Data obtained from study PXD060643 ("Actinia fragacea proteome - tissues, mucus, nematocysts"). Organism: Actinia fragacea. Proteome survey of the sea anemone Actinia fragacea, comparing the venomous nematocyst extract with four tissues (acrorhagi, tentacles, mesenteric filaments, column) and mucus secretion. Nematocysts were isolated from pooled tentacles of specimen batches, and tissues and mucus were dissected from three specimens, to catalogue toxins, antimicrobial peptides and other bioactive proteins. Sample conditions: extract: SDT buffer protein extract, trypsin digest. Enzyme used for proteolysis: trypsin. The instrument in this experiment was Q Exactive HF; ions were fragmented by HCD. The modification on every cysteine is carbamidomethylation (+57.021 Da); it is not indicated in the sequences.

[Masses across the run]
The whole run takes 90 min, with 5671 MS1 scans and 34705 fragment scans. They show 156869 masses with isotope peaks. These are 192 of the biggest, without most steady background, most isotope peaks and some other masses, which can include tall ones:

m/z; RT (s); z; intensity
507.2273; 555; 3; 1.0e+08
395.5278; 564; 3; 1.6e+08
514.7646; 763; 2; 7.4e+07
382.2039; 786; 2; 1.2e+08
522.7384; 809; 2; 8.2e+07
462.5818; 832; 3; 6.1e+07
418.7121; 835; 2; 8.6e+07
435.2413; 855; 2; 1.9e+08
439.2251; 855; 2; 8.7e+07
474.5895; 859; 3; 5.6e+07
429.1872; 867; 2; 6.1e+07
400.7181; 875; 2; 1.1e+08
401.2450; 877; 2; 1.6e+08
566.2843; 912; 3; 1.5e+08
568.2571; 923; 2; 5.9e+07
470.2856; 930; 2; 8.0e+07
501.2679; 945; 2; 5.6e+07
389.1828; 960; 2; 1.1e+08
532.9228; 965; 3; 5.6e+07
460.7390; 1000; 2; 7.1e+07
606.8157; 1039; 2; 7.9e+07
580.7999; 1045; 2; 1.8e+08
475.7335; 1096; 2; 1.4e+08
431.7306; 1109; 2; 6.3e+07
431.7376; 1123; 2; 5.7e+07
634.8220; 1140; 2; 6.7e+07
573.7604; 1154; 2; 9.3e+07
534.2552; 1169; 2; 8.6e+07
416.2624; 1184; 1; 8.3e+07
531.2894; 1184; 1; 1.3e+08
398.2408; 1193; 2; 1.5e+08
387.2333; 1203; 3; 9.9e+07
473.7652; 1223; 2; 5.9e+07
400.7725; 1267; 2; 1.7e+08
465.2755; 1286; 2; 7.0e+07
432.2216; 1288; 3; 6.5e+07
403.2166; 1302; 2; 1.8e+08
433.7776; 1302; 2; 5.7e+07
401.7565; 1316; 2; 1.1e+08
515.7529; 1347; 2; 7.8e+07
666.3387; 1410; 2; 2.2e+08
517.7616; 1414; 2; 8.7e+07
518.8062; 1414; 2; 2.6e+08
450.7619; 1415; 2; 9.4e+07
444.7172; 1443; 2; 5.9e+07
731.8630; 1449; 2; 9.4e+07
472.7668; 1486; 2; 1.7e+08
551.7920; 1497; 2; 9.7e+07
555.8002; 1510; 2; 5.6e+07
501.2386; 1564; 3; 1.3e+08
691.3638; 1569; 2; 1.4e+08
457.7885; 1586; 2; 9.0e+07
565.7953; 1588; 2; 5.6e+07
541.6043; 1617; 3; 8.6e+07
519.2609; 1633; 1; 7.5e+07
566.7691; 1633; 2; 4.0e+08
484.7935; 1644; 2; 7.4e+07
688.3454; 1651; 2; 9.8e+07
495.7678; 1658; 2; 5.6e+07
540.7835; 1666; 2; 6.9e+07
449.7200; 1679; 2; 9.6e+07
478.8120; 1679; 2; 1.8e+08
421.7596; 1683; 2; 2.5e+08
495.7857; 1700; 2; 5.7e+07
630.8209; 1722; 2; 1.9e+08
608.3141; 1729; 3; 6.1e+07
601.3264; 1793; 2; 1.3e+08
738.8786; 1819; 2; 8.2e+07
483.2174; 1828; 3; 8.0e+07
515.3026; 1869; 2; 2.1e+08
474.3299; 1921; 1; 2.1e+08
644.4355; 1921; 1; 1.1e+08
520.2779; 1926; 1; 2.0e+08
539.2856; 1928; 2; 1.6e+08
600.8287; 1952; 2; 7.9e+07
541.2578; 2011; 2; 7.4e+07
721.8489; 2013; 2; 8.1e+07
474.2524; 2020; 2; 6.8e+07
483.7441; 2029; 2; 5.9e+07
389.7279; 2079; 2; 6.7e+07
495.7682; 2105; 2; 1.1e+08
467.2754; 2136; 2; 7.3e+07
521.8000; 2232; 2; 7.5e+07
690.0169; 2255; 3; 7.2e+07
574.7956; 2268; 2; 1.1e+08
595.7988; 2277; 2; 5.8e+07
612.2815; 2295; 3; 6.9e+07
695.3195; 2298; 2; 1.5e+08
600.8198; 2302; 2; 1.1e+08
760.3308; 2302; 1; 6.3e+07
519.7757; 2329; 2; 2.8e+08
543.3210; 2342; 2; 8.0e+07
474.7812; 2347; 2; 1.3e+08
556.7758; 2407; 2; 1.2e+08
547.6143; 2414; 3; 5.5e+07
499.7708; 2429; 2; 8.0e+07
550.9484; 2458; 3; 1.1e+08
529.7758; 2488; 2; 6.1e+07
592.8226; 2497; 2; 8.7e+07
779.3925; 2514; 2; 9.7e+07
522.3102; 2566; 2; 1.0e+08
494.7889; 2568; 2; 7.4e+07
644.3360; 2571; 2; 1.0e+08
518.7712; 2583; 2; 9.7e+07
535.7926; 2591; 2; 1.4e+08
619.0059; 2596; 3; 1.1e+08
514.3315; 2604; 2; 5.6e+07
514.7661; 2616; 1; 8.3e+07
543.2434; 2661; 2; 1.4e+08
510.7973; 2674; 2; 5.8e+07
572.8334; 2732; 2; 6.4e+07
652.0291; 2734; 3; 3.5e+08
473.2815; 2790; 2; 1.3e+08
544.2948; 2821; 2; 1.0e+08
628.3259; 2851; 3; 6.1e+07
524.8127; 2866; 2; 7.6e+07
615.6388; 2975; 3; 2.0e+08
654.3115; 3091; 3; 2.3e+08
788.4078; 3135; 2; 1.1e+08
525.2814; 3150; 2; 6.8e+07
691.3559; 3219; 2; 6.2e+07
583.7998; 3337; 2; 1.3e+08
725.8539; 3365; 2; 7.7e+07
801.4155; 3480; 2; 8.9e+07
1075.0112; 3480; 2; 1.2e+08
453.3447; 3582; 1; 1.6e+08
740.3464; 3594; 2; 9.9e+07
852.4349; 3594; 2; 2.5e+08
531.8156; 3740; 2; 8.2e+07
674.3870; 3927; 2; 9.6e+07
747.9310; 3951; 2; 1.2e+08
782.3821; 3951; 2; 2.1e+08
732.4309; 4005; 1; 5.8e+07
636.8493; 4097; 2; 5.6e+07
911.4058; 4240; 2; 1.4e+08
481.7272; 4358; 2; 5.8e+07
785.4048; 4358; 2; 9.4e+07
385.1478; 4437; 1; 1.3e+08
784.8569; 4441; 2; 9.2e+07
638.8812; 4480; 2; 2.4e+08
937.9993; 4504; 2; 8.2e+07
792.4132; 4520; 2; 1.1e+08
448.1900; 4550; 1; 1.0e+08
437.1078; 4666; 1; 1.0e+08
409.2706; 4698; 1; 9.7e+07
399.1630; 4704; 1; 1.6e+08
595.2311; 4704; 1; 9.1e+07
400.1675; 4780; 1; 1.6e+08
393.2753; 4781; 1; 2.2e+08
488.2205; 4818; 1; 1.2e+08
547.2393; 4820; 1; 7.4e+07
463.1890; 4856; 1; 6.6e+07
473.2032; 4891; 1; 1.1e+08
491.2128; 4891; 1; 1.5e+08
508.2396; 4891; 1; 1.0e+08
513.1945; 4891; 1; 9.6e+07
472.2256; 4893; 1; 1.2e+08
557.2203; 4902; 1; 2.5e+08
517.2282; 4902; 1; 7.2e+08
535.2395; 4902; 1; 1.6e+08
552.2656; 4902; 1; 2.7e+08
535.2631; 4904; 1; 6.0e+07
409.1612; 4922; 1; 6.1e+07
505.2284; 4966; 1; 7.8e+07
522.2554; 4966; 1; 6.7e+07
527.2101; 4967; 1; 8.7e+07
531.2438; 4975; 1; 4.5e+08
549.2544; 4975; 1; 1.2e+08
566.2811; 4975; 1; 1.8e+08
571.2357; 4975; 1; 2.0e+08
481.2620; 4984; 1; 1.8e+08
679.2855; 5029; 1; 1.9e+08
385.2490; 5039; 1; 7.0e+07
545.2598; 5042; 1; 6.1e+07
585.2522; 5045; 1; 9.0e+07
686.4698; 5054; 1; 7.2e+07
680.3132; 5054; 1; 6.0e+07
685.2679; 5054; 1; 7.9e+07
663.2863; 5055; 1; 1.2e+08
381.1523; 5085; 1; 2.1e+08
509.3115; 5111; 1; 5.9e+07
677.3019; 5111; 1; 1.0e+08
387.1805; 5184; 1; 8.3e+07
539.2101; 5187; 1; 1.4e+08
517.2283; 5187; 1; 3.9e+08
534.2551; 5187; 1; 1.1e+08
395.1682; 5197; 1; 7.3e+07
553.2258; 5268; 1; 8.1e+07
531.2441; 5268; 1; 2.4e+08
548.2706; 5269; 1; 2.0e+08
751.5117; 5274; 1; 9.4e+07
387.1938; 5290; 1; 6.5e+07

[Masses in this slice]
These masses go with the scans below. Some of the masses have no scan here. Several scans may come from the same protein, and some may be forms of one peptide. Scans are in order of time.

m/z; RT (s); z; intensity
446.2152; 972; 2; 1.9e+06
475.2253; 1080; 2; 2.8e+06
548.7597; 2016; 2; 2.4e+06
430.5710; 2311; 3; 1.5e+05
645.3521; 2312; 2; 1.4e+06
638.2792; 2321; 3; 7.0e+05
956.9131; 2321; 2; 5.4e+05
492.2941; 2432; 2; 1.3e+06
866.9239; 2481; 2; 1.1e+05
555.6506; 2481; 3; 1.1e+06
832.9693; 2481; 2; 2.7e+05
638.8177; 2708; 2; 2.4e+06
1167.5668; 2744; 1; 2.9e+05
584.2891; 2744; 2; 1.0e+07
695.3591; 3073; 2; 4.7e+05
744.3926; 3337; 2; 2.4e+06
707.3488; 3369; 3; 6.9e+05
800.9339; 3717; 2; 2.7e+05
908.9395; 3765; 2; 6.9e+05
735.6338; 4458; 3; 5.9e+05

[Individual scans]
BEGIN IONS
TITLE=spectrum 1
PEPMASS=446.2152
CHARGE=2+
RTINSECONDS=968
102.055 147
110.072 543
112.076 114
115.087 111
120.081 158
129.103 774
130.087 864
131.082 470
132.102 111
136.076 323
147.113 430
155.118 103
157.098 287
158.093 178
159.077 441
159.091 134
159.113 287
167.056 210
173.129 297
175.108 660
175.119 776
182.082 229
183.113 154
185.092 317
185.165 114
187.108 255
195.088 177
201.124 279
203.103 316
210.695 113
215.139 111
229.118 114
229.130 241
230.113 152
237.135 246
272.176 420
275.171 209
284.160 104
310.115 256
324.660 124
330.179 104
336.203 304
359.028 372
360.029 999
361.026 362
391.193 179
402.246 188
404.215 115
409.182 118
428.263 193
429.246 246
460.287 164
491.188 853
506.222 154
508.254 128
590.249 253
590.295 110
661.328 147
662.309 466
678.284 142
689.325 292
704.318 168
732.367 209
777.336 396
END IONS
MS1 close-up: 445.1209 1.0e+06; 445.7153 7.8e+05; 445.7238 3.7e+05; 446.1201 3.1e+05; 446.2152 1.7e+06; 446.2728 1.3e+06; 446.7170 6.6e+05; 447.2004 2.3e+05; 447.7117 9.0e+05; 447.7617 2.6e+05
Interpretation: TTVVHGDY
Match probability: 0.60
Alternatives: none in contention
Labelled peaks:
ion	m/z
y4	491.188
a2	175.108
imm H	110.072
imm Y	136.076
b2-H2O	185.092
b2	203.103
int. VVH	336.203
y6	689.325
int. HGD	310.115
y1	182.082
int. VHGD	409.182
b3-H2O	284.160

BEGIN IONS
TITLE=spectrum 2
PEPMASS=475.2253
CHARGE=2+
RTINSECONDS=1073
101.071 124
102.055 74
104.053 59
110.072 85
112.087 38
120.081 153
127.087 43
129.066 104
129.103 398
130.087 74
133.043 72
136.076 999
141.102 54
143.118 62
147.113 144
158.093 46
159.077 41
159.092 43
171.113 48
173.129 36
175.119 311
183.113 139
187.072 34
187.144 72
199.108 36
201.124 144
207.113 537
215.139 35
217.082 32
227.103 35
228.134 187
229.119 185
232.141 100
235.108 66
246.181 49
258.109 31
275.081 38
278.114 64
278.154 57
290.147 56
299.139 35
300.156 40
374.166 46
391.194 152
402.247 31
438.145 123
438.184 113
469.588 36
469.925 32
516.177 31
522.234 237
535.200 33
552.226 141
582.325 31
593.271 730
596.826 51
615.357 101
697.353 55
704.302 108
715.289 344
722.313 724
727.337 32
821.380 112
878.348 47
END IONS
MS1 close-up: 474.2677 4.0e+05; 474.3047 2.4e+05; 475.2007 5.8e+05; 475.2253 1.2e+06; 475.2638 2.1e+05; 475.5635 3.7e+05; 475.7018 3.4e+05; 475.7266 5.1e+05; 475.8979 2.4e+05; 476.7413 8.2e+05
Interpretation: GAVEAMTDR
Match probability: 0.99
Alternatives: none in contention
Labelled peaks:
ion	m/z
y5	593.271
y6	722.313
y1	175.119
y4	522.234
b3	228.134
y3	391.194
a2	101.071
y7	821.380
y6-H2O	704.302
b2	129.066
imm E	102.055
imm M	104.053
y2	290.147
y1-NH3	158.093
y3-NH3	374.166
int. AVE	300.156
imm R-NH3	112.087

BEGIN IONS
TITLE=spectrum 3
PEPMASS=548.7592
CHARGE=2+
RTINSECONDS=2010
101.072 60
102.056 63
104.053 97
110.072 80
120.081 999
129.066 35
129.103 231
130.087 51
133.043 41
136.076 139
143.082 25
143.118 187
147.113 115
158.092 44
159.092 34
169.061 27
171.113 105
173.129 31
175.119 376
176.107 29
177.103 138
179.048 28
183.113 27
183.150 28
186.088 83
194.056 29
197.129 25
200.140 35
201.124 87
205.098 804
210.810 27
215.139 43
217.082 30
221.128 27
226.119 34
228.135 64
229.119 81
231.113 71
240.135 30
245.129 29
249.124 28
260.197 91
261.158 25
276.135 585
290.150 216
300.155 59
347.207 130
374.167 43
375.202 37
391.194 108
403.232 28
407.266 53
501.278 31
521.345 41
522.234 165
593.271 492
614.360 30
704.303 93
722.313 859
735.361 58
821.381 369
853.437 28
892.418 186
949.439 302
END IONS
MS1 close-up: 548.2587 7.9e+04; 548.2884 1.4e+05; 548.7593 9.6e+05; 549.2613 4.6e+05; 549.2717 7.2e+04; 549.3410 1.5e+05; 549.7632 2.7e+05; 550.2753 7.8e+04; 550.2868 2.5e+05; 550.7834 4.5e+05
Against scan 2, this peptide measures about 147.07 Da heavier. Shared peaks include scan 2's y1, y2, y3, y4, y5, y6 and y7. Shifted by that mass: scan 2's b2 to 276.135 (b3 here), b3 to 375.202 (b4 here).
Interpretation: FGAVEAMTDR
Match probability: 0.99
Alternatives: none in contention
Labelled peaks:
ion	m/z
imm F	120.081
y6	722.313
b2	205.098
b3	276.135
y5	593.271
y1	175.119
y7	821.381
y9	949.439
y2	290.150
int. AV-CO	143.118
y8	892.418
y4	522.234
a2	177.103
a4	347.207
y3	391.194
int. AV	171.113
imm M	104.053
y6-H2O	704.303
int. VE-CO	201.124
int. VE	229.119
int. GAV	228.135
imm E	102.056
int. GA-CO	101.072
int. AVE	300.155
y1-NH3	158.092
y3-NH3	374.167
b4	375.202
int. GA	129.066
int. TD	217.082

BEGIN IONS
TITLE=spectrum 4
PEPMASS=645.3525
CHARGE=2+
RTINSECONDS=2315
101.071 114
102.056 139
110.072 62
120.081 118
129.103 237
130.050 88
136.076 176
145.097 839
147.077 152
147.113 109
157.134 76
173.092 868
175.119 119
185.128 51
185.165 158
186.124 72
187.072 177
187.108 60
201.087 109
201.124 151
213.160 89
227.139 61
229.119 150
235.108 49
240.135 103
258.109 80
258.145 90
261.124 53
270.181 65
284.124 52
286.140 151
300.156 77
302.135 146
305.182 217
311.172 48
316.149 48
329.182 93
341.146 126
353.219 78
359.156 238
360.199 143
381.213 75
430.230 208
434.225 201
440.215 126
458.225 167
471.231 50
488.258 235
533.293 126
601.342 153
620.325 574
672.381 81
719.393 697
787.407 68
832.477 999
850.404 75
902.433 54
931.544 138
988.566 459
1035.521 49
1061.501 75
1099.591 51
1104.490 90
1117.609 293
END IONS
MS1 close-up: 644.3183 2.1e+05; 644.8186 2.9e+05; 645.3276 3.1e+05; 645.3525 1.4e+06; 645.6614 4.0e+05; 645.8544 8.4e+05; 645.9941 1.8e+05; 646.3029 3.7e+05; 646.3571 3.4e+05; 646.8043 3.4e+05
Interpretation: TAEGVIVSVESAK
Match probability: 0.99
Alternatives: none in contention
Labelled peaks:
ion	m/z
y8	832.477
b2	173.092
a2	145.097
y7	719.393
y6	620.325
y10	988.566
y11	1117.609
b4	359.156
y1-H2O	129.103
y3	305.182
a5	430.230
y4	434.225
int. EG	187.072
b5	458.225
int. VI-CO	185.165
y2-NH3	201.124
int. EGV	286.140
int. VE	229.119
b3	302.135
y7^2+	360.199
imm E	102.056
y9	931.544
b5-H2O	440.215
y5	533.293
b4-H2O	341.146
int. AE	201.087
y1	147.113
int. VI	213.160
int. AEG	258.109
int. GVI	270.181
int. VS	187.108
b3-H2O	284.124
y11-H2O	1099.591
int. SVE	316.149

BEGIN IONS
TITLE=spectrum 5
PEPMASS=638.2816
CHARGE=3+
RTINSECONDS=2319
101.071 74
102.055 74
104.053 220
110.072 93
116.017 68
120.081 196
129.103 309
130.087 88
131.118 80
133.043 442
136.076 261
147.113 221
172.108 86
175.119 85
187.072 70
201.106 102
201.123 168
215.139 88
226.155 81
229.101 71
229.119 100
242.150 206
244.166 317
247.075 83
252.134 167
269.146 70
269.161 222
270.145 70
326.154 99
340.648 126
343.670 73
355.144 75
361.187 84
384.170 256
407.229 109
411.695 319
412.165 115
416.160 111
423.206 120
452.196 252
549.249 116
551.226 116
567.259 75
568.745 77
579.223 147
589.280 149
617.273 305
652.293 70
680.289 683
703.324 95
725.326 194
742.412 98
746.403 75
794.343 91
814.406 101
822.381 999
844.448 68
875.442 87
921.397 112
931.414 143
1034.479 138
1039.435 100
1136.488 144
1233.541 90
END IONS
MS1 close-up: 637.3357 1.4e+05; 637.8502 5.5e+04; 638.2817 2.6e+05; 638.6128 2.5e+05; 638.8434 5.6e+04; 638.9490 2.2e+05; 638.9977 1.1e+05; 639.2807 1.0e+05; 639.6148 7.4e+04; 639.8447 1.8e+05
Interpretation: MPPPPCPPGCPSACYPK
Match probability: 0.98
Alternatives: none in contention
Labelled peaks:
ion	m/z
y7	822.381
b6	680.289
imm C(cam)	133.043
y7^2+	411.695
y2	244.166
y1-H2O	129.103
y11^2+	617.273
imm Y	136.076
int. PPPC	452.196
y1	147.113
imm M	104.053
y6	725.326
int. PPG	252.134
int. PSACY	579.223
y10	1136.488
b9	931.414
b4	423.206
y4-H2O	549.249
int. CPPG	412.165
int. CPSA	416.160
y3	407.229
a2	201.106
y9	1039.435
b3	326.154
y14^2+	794.343
y11	1233.541
y1-NH3	130.087
y2-H2O	226.155
y10^2+	568.745
y4	567.259
int. PPC	355.144
b2	229.101
a6	652.293

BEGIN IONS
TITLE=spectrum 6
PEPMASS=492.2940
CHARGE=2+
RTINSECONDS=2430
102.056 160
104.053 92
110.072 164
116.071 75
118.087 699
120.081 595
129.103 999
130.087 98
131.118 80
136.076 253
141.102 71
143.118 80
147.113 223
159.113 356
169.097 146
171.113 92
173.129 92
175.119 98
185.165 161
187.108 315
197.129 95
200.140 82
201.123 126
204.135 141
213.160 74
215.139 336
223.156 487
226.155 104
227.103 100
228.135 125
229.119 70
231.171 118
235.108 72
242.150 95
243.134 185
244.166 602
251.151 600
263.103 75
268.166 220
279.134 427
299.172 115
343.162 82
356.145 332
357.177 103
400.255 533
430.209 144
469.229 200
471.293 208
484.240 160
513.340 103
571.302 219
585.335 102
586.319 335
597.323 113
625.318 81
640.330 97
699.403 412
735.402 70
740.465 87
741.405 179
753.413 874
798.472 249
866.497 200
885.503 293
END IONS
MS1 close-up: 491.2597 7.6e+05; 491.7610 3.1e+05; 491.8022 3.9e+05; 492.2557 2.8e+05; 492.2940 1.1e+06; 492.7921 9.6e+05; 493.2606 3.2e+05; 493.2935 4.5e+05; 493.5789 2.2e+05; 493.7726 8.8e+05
Interpretation: LGVKPEEIV
Match probability: 0.95
Alternatives: none in contention
Labelled peaks:
ion	m/z
b7	753.413
y1	118.087
y5	586.319
b8	866.497
imm E	102.056
y2	231.171
b2	171.113
a2	143.118
y2-H2O	213.160
b7-H2O	735.402

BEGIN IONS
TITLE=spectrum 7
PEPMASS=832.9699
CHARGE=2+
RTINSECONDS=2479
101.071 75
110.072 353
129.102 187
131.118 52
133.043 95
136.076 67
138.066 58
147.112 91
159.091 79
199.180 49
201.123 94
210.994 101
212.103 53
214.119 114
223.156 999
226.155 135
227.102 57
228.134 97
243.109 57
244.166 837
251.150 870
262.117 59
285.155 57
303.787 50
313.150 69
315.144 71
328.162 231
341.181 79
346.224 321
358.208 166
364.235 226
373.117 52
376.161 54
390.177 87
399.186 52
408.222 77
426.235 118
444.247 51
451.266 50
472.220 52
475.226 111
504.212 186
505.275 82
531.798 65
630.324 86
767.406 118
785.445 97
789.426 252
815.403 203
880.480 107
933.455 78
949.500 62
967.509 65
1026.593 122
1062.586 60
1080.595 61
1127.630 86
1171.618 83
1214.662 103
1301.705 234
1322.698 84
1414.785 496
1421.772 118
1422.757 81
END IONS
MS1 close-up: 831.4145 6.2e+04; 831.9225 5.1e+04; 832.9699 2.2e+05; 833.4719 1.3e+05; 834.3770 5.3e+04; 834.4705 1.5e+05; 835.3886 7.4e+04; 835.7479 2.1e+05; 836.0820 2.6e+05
Interpretation: HIISSTGALSLQNVPK
Match probability: 0.99
Alternatives: none in contention
Labelled peaks:
ion	m/z
a2	223.156
b2	251.150
y2	244.166
y14	1414.785
imm H	110.072
b3-H2O	346.224
y13	1301.705
b3	364.235
y1-H2O	129.102
y2-H2O	226.155
y10	1026.593
b14	1421.772
b8	767.406
int. NV	214.119
b9	880.480
y12	1214.662
y7	785.445
int. IS	201.123
y1	147.112
y11	1127.630
b13	1322.698
imm Q	101.071
b10	967.509
b11-H2O^2+	531.798
b10-H2O	949.500
b11	1080.595
b11-H2O	1062.586
int. QN	243.109
b4	451.266

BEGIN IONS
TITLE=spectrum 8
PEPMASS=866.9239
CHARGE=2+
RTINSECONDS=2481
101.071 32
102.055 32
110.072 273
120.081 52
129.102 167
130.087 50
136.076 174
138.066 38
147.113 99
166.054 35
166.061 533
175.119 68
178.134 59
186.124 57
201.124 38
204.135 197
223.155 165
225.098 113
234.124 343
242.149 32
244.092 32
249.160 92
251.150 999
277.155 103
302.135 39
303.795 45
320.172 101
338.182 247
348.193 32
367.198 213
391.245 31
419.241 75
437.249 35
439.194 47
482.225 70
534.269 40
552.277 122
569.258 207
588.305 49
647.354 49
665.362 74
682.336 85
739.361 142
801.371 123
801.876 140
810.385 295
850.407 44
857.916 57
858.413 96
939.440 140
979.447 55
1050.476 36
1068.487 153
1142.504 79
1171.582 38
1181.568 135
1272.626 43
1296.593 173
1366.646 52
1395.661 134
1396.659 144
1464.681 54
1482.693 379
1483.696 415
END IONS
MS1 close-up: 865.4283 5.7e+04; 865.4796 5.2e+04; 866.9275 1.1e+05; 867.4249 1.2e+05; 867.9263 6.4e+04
Interpretation: IHSVDIEEAGLSDYGK
Match probability: 0.99
Alternatives: none in contention
Labelled peaks:
ion	m/z
b2	251.150
y14 M+1	1483.696
y14	1482.693
imm H	110.072
b3	338.182
y3	367.198
y5	569.258
y2	204.135
imm Y	136.076
y12	1296.593
y1-H2O	129.102
a2	223.155
y10	1068.487
y13 M+1	1396.659
y7	739.361
y9	939.440
y15-H2O^2+ M+1	801.876
y11	1181.568
y13	1395.661
y15-H2O^2+	801.371
b5	552.277
int. HS	225.098
b3-H2O	320.172
y1	147.113
precursor-NH3^2+	858.413
y6	682.336
b4-H2O	419.241
b6	665.362
y4	482.225
y2-H2O	186.124
precursor-H2O^2+	857.916
y14-H2O	1464.681
b13	1366.646
y1-NH3	130.087
b6-H2O	647.354
int. HSVD	439.194
b5-H2O	534.269
int. SVD	302.135
int. LS	201.124
y10-H2O	1050.476
b4	437.249
imm E	102.055
int. AGL	242.149

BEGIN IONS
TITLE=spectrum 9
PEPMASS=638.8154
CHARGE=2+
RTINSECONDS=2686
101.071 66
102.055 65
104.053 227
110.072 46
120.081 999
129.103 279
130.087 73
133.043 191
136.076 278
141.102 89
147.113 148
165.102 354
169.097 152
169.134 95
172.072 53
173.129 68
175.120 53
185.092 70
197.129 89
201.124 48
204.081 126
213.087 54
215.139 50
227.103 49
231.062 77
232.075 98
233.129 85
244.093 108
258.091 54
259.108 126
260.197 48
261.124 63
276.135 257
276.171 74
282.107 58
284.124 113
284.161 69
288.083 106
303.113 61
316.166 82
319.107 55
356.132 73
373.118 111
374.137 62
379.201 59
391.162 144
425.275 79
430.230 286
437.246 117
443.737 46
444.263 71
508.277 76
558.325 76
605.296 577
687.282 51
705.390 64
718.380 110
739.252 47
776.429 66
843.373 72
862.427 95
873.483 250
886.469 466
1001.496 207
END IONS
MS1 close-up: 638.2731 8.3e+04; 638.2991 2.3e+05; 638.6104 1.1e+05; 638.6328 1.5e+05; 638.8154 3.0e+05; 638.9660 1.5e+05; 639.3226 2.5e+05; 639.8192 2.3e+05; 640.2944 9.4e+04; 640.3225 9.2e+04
Interpretation: FQDPALPEMTK
Match probability: 0.99
Alternatives: none in contention
Labelled peaks:
ion	m/z
imm F	120.081
y5	605.296
y8	886.469
y1-H2O	129.103
b2	276.135
imm M	104.053
y9	1001.496
int. PA	169.097
y1	147.113
b3	391.162
b2-NH3	259.108
int. DPA	284.124
y6	718.380
int. QD	244.093
int. PA-CO	141.102
int. PALPE	508.277
y1-NH3	130.087
int. DP-CO	185.092
imm Q	101.071
imm E	102.055
b3-NH3	374.137
y3	379.201
int. DP	213.087
int. PE	227.103
y8^2+	443.737

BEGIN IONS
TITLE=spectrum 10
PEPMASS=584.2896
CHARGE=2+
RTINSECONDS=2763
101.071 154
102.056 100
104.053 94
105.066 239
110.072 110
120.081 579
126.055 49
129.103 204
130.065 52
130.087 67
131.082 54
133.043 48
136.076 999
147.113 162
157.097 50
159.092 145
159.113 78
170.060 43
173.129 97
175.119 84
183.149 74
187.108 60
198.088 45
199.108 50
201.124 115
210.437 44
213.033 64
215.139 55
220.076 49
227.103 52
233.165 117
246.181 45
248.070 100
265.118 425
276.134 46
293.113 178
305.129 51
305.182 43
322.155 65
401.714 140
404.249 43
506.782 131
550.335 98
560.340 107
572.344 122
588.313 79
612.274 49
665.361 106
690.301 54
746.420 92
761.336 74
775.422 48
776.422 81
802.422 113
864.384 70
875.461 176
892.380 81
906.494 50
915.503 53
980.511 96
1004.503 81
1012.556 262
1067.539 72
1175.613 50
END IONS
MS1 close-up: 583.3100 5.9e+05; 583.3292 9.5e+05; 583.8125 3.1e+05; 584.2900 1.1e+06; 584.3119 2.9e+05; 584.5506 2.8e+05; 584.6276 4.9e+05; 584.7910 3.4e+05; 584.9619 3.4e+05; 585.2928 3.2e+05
Interpretation: YEEWSNLVK
Match probability: 0.99
Alternatives: none in contention
Labelled peaks:
ion	m/z
imm Y	136.076
a2	265.118
y1-H2O	129.103
b2	293.113
y7	875.461
y1	147.113
imm W	159.092
y5	560.340
imm E	102.056
y6	746.420
y8	1004.503
y1-NH3	130.087
y2	246.181

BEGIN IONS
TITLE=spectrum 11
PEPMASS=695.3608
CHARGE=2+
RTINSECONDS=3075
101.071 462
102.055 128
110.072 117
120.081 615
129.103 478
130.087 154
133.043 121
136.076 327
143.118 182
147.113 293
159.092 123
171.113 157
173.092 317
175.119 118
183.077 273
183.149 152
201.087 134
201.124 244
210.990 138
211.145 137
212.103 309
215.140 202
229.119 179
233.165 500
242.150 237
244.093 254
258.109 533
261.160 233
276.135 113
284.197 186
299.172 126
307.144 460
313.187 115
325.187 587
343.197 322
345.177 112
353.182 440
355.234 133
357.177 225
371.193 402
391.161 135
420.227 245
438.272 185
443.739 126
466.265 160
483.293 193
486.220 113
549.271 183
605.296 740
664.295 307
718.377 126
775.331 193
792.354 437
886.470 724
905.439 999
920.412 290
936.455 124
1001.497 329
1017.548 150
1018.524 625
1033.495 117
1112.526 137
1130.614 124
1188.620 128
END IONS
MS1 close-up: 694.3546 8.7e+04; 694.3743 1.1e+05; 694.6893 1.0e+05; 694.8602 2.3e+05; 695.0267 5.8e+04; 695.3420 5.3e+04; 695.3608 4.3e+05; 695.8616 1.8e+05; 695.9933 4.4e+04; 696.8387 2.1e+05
Relative to scan 9, this peptide measures about 113.09 Da heavier. The peaks in common include that scan's y1, y5, y6, y8, y8^2+ and y9.
Interpretation: IFQDPALPEMTK
Match probability: 0.95
Alternatives: none in contention
Labelled peaks:
ion	m/z
y5	605.296
y8	886.470
imm F	120.081
a2	233.165
y1-H2O	129.103
imm Q	101.071
y9	1001.497
y1	147.113
b2	261.160
y1-NH3	130.087
y10-NH3	1112.526
int. FQD	391.161
imm E	102.055
y8^2+	443.739
y6	718.377
Likely interfering peptide: EAGLILQDELCK (2+, m/z 694.86): b2 201.087, b3 258.109, y2 307.144, b4 371.193, y3 420.227, y4 549.271, y5 664.295, y6 792.354, y7 905.439, y8 1018.524

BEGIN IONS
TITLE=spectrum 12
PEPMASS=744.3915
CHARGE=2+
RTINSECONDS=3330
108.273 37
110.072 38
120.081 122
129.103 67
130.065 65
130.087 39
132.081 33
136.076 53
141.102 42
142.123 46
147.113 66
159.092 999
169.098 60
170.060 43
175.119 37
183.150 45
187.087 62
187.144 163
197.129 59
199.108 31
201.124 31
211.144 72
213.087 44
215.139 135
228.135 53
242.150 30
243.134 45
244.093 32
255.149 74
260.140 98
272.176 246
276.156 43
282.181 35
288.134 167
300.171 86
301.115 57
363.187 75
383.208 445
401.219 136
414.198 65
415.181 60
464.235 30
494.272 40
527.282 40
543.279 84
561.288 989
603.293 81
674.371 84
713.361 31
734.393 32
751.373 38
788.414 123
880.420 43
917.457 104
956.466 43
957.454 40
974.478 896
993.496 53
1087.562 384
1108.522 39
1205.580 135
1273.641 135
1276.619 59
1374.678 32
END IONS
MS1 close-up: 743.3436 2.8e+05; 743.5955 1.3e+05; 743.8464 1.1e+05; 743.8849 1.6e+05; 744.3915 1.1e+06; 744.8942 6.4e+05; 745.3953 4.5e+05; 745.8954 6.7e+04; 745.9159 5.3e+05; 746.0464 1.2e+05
Interpretation: ITWLGENIPTSEK
Match probability: 0.99
Alternatives: none in contention
Labelled peaks:
ion	m/z
imm W	159.092
y5	561.288
y9	974.478
b3-H2O	383.208
y10	1087.562
int. WL-CO	272.176
int. TW	288.134
a2	187.144
b3	401.219
b2	215.139
y11	1273.641
y7	788.414
y8	917.457
int. TW-CO	260.140
int. WL	300.171
y5-H2O	543.279
y6	674.371
y3	363.187
int. IP	211.144
y1-H2O	129.103
y1	147.113
int. LGEN	414.198
int. PTSE	415.181
b2-H2O	197.129
int. GEN	301.115
int. NI	228.135
int. IP-CO	183.150
y9-H2O	956.466
y2	276.156
y9-NH3	957.454
y1-NH3	130.087
int. EN	244.093
y12	1374.678
int. PT	199.108
y4	464.235

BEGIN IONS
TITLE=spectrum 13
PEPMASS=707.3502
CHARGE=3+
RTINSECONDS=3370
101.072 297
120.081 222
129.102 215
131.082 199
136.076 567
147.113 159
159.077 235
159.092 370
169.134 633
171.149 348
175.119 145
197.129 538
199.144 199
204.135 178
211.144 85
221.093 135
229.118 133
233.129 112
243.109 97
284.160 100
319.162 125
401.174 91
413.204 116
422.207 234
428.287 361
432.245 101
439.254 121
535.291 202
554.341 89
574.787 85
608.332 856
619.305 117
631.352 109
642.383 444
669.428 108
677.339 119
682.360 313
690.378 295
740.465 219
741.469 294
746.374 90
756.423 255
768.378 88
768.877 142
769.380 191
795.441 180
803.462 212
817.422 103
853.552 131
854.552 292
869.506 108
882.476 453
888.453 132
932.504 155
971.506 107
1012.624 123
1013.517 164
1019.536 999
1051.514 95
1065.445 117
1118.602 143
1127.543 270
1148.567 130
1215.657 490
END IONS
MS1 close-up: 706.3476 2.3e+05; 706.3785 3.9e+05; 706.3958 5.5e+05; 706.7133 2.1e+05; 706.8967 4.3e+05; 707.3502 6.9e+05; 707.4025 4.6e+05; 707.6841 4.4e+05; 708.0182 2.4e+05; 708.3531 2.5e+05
Interpretation: YGTDEQKNEWLNPLLDGK
Match probability: 0.99
Alternatives: none in contention
Labelled peaks:
ion	m/z
imm Y	136.076
y6	642.383
imm W	159.092
imm Q	101.072
y7	756.423
y1-H2O	129.102
y2	204.135
y1	147.113
b2	221.093
y3	319.162
b9	1065.445
y8	869.506
y4	432.245
Likely interfering peptide: GDLDSAIALQPALK (2+, m/z 706.40): y4 428.287, y6 669.428, y7 740.465, y8 853.552

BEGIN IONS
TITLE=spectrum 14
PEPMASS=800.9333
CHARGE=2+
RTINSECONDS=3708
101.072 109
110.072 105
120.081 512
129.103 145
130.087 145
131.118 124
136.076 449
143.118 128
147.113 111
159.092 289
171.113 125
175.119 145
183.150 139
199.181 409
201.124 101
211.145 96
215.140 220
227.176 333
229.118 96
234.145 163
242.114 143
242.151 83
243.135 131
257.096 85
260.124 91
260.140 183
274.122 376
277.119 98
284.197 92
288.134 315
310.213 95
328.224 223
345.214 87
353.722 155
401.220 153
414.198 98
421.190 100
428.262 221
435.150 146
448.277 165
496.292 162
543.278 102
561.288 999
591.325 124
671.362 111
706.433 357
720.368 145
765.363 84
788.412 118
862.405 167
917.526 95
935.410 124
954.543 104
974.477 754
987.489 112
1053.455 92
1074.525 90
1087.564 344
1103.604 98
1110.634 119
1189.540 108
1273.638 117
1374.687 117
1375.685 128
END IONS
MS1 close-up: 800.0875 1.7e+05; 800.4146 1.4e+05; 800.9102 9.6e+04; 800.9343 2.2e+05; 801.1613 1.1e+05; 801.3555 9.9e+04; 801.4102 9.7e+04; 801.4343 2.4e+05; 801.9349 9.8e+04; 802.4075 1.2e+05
Relative to scan 12, the neutral mass is about 113.08 Da heavier. The peaks in common include that scan's y1, y5, y7, y9, y10, y11 and y12. Shifted by that mass: scan 12's b2 to 328.224 (b3 here).
Interpretation: LITWLGENIPTSEK
Match probability: 0.99
Alternatives: none in contention
Labelled peaks:
ion	m/z
y5	561.288
y9	974.477
a2	199.181
y10	1087.564
b2	227.176
imm W	159.092
b3	328.224
b4-H2O	496.292
int. ITW	401.220
y1-H2O	129.103
y1-NH3	130.087
y12 M+1	1375.685
y7	788.412
y11	1273.638
y12	1374.687
y1	147.113
y5-H2O	543.278
int. LGEN	414.198
b3-H2O	310.213

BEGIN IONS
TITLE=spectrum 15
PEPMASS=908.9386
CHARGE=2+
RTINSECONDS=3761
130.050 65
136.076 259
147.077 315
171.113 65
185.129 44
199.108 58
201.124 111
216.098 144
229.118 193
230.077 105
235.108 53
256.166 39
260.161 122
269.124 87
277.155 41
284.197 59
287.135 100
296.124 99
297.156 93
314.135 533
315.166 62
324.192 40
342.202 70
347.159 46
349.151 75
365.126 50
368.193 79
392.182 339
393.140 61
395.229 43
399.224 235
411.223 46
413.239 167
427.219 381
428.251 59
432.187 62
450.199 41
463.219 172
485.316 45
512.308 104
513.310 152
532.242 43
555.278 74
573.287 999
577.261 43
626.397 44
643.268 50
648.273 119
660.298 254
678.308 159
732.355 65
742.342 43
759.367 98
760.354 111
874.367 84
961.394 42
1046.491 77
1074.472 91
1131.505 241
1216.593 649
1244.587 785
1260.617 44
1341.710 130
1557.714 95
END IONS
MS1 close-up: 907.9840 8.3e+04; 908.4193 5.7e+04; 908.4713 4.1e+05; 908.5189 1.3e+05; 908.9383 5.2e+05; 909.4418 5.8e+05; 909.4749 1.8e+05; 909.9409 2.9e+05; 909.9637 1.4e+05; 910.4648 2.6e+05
Interpretation: GFGDRDPESLGIPTDLQ
Match probability: 0.99
Alternatives: none in contention
Labelled peaks:
ion	m/z
y5	573.287
b12	1244.587
a12	1216.593
int. PES	314.135
int. PESL	427.219
y1	147.077
b11	1131.505
y2	260.161
b6	648.273
int. PES-H2O	296.124
b15	1557.714
b8	874.367
y5-H2O	555.278
y1-NH3	130.050
int. LGI	284.197
b9	961.394

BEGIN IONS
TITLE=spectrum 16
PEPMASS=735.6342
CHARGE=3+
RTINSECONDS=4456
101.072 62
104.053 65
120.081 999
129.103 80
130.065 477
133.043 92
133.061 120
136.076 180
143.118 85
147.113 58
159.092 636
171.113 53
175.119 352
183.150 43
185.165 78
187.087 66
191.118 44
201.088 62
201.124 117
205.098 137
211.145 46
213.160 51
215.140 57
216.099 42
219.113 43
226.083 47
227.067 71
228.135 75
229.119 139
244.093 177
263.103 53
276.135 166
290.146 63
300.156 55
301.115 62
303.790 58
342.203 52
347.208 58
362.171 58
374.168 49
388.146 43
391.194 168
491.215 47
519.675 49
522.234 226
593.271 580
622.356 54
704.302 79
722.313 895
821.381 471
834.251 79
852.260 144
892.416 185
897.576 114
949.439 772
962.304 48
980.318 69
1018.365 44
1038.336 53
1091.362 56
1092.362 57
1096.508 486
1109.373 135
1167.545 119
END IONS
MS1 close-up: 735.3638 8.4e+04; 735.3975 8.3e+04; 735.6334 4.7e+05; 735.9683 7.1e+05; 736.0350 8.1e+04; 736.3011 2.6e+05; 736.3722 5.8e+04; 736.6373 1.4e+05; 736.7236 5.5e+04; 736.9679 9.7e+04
Against scan 3, the neutral mass is about 1108.38 Da heavier. Shared peaks include scan 3's y2, y3, y4, y5, y6, y7, y8 and y9.
Interpretation: DQGSCGSCWAFGAVEAMTDR
Match probability: 0.99
Alternatives: none in contention
Labelled peaks:
ion	m/z
imm F	120.081
y6	722.313
y9	949.439
imm W	159.092
y5	593.271
y10	1096.508
y7	821.381
y1	175.119
y4	522.234
y8	892.416
b2	244.093
y3	391.194
int. AFG	276.135
b8	852.260
int. VE	229.119
int. FG	205.098
b10	1109.373
y11	1167.545
int. VE-CO	201.124
imm C(cam)	133.043
int. AV-CO	143.118
y6-H2O	704.302
b8-H2O	834.251
int. GAV	228.135
b2-NH3	227.067
imm M	104.053
y2	290.146
int. EA	201.088
imm Q	101.072
b3	301.115
b10-H2O M+1	1092.362
b10-H2O	1091.362
int. AVE	300.156
int. AV	171.113
b9	1038.336
y3-NH3	374.168
b2-H2O	226.083
int. AF-CO	191.118
int. AF	219.113
b4	388.146
a2	216.099

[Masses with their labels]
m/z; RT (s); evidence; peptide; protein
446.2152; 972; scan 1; TTVVHGDY (uncertain); Acyl-CoA dehydrogenase family member 10-like (A0A6P8HTJ2), if the peptide is right
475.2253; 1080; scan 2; GAVEAMTDR; Cathepsin B-like (A0A6P8HVF3)
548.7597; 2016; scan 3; FGAVEAMTDR; Cathepsin B-like (A0A6P8HVF3)
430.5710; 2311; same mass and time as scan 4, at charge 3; TAEGVIVSVESAK; Dihydrolipoyl dehydrogenase (A0A6P8H1U8)
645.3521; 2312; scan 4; TAEGVIVSVESAK; Dihydrolipoyl dehydrogenase (A0A6P8H1U8)
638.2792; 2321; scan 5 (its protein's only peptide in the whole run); MPPPPCPPGCPSACYPK; Leucine-rich repeat extensin-like protein 3 (A0A6P8I6N5) (rests on one peptide)
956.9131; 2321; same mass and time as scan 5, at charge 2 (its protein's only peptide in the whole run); MPPPPCPPGCPSACYPK; Leucine-rich repeat extensin-like protein 3 (A0A6P8I6N5) (rests on one peptide)
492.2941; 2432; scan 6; LGVKPEEIV; Acyl-CoA dehydrogenase family member 10-like (A0A6P8HTJ2)
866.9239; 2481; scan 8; IHSVDIEEAGLSDYGK; Acyl-CoA dehydrogenase family member 10-like (A0A6P8HTJ2)
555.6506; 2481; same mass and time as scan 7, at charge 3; HIISSTGALSLQNVPK; Dihydrolipoyl dehydrogenase (A0A6P8H1U8)
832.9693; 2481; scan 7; HIISSTGALSLQNVPK; Dihydrolipoyl dehydrogenase (A0A6P8H1U8)
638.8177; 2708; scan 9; FQDPALPEMTK; Acyl-CoA dehydrogenase family member 10-like (A0A6P8HTJ2)
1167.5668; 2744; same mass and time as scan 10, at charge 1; YEEWSNLVK; Uncharacterized protein LOC116304096 (A0A6P8IR66)
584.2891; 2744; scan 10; YEEWSNLVK; Uncharacterized protein LOC116304096 (A0A6P8IR66)
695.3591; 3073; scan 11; IFQDPALPEMTK; Acyl-CoA dehydrogenase family member 10-like (A0A6P8HTJ2)
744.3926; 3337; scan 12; ITWLGENIPTSEK; Acyl-CoA dehydrogenase family member 10-like (A0A6P8HTJ2)
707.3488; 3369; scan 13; YGTDEQKNEWLNPLLDGK; Acyl-CoA dehydrogenase family member 10-like (A0A6P8HTJ2)
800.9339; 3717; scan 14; LITWLGENIPTSEK; Acyl-CoA dehydrogenase family member 10-like (A0A6P8HTJ2)
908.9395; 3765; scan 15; GFGDRDPESLGIPTDLQ; Acyl-CoA dehydrogenase family member 10-like (A0A6P8HTJ2)
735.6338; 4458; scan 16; DQGSCGSCWAFGAVEAMTDR; Cathepsin B-like (A0A6P8HVF3)

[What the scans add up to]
- Scans 2, 3 and 16: 3 peptides of Cathepsin B-like (LOC116293307, A0A6P8HVF3, Actinia tenebrosa). These scans cover residues 102-121 of its 333 residues.
- Scans 4 and 7: 2 peptides of Dihydrolipoyl dehydrogenase (LOC116287806, A0A6P8H1U8, Actinia tenebrosa). These scans cover residues 201-216 and 286-298 of its 511 residues.
- Scans 6, 8, 9, 11, 12, 13, 14 and 15: 8 peptides of Acyl-CoA dehydrogenase family member 10-like (LOC116292790, A0A6P8HTJ2, Actinia tenebrosa). These scans cover residues 193-201, 363-374, 391-406, 436-449, 507-523 and 741-758 of its 1032 residues. Scan 1 may belong here too.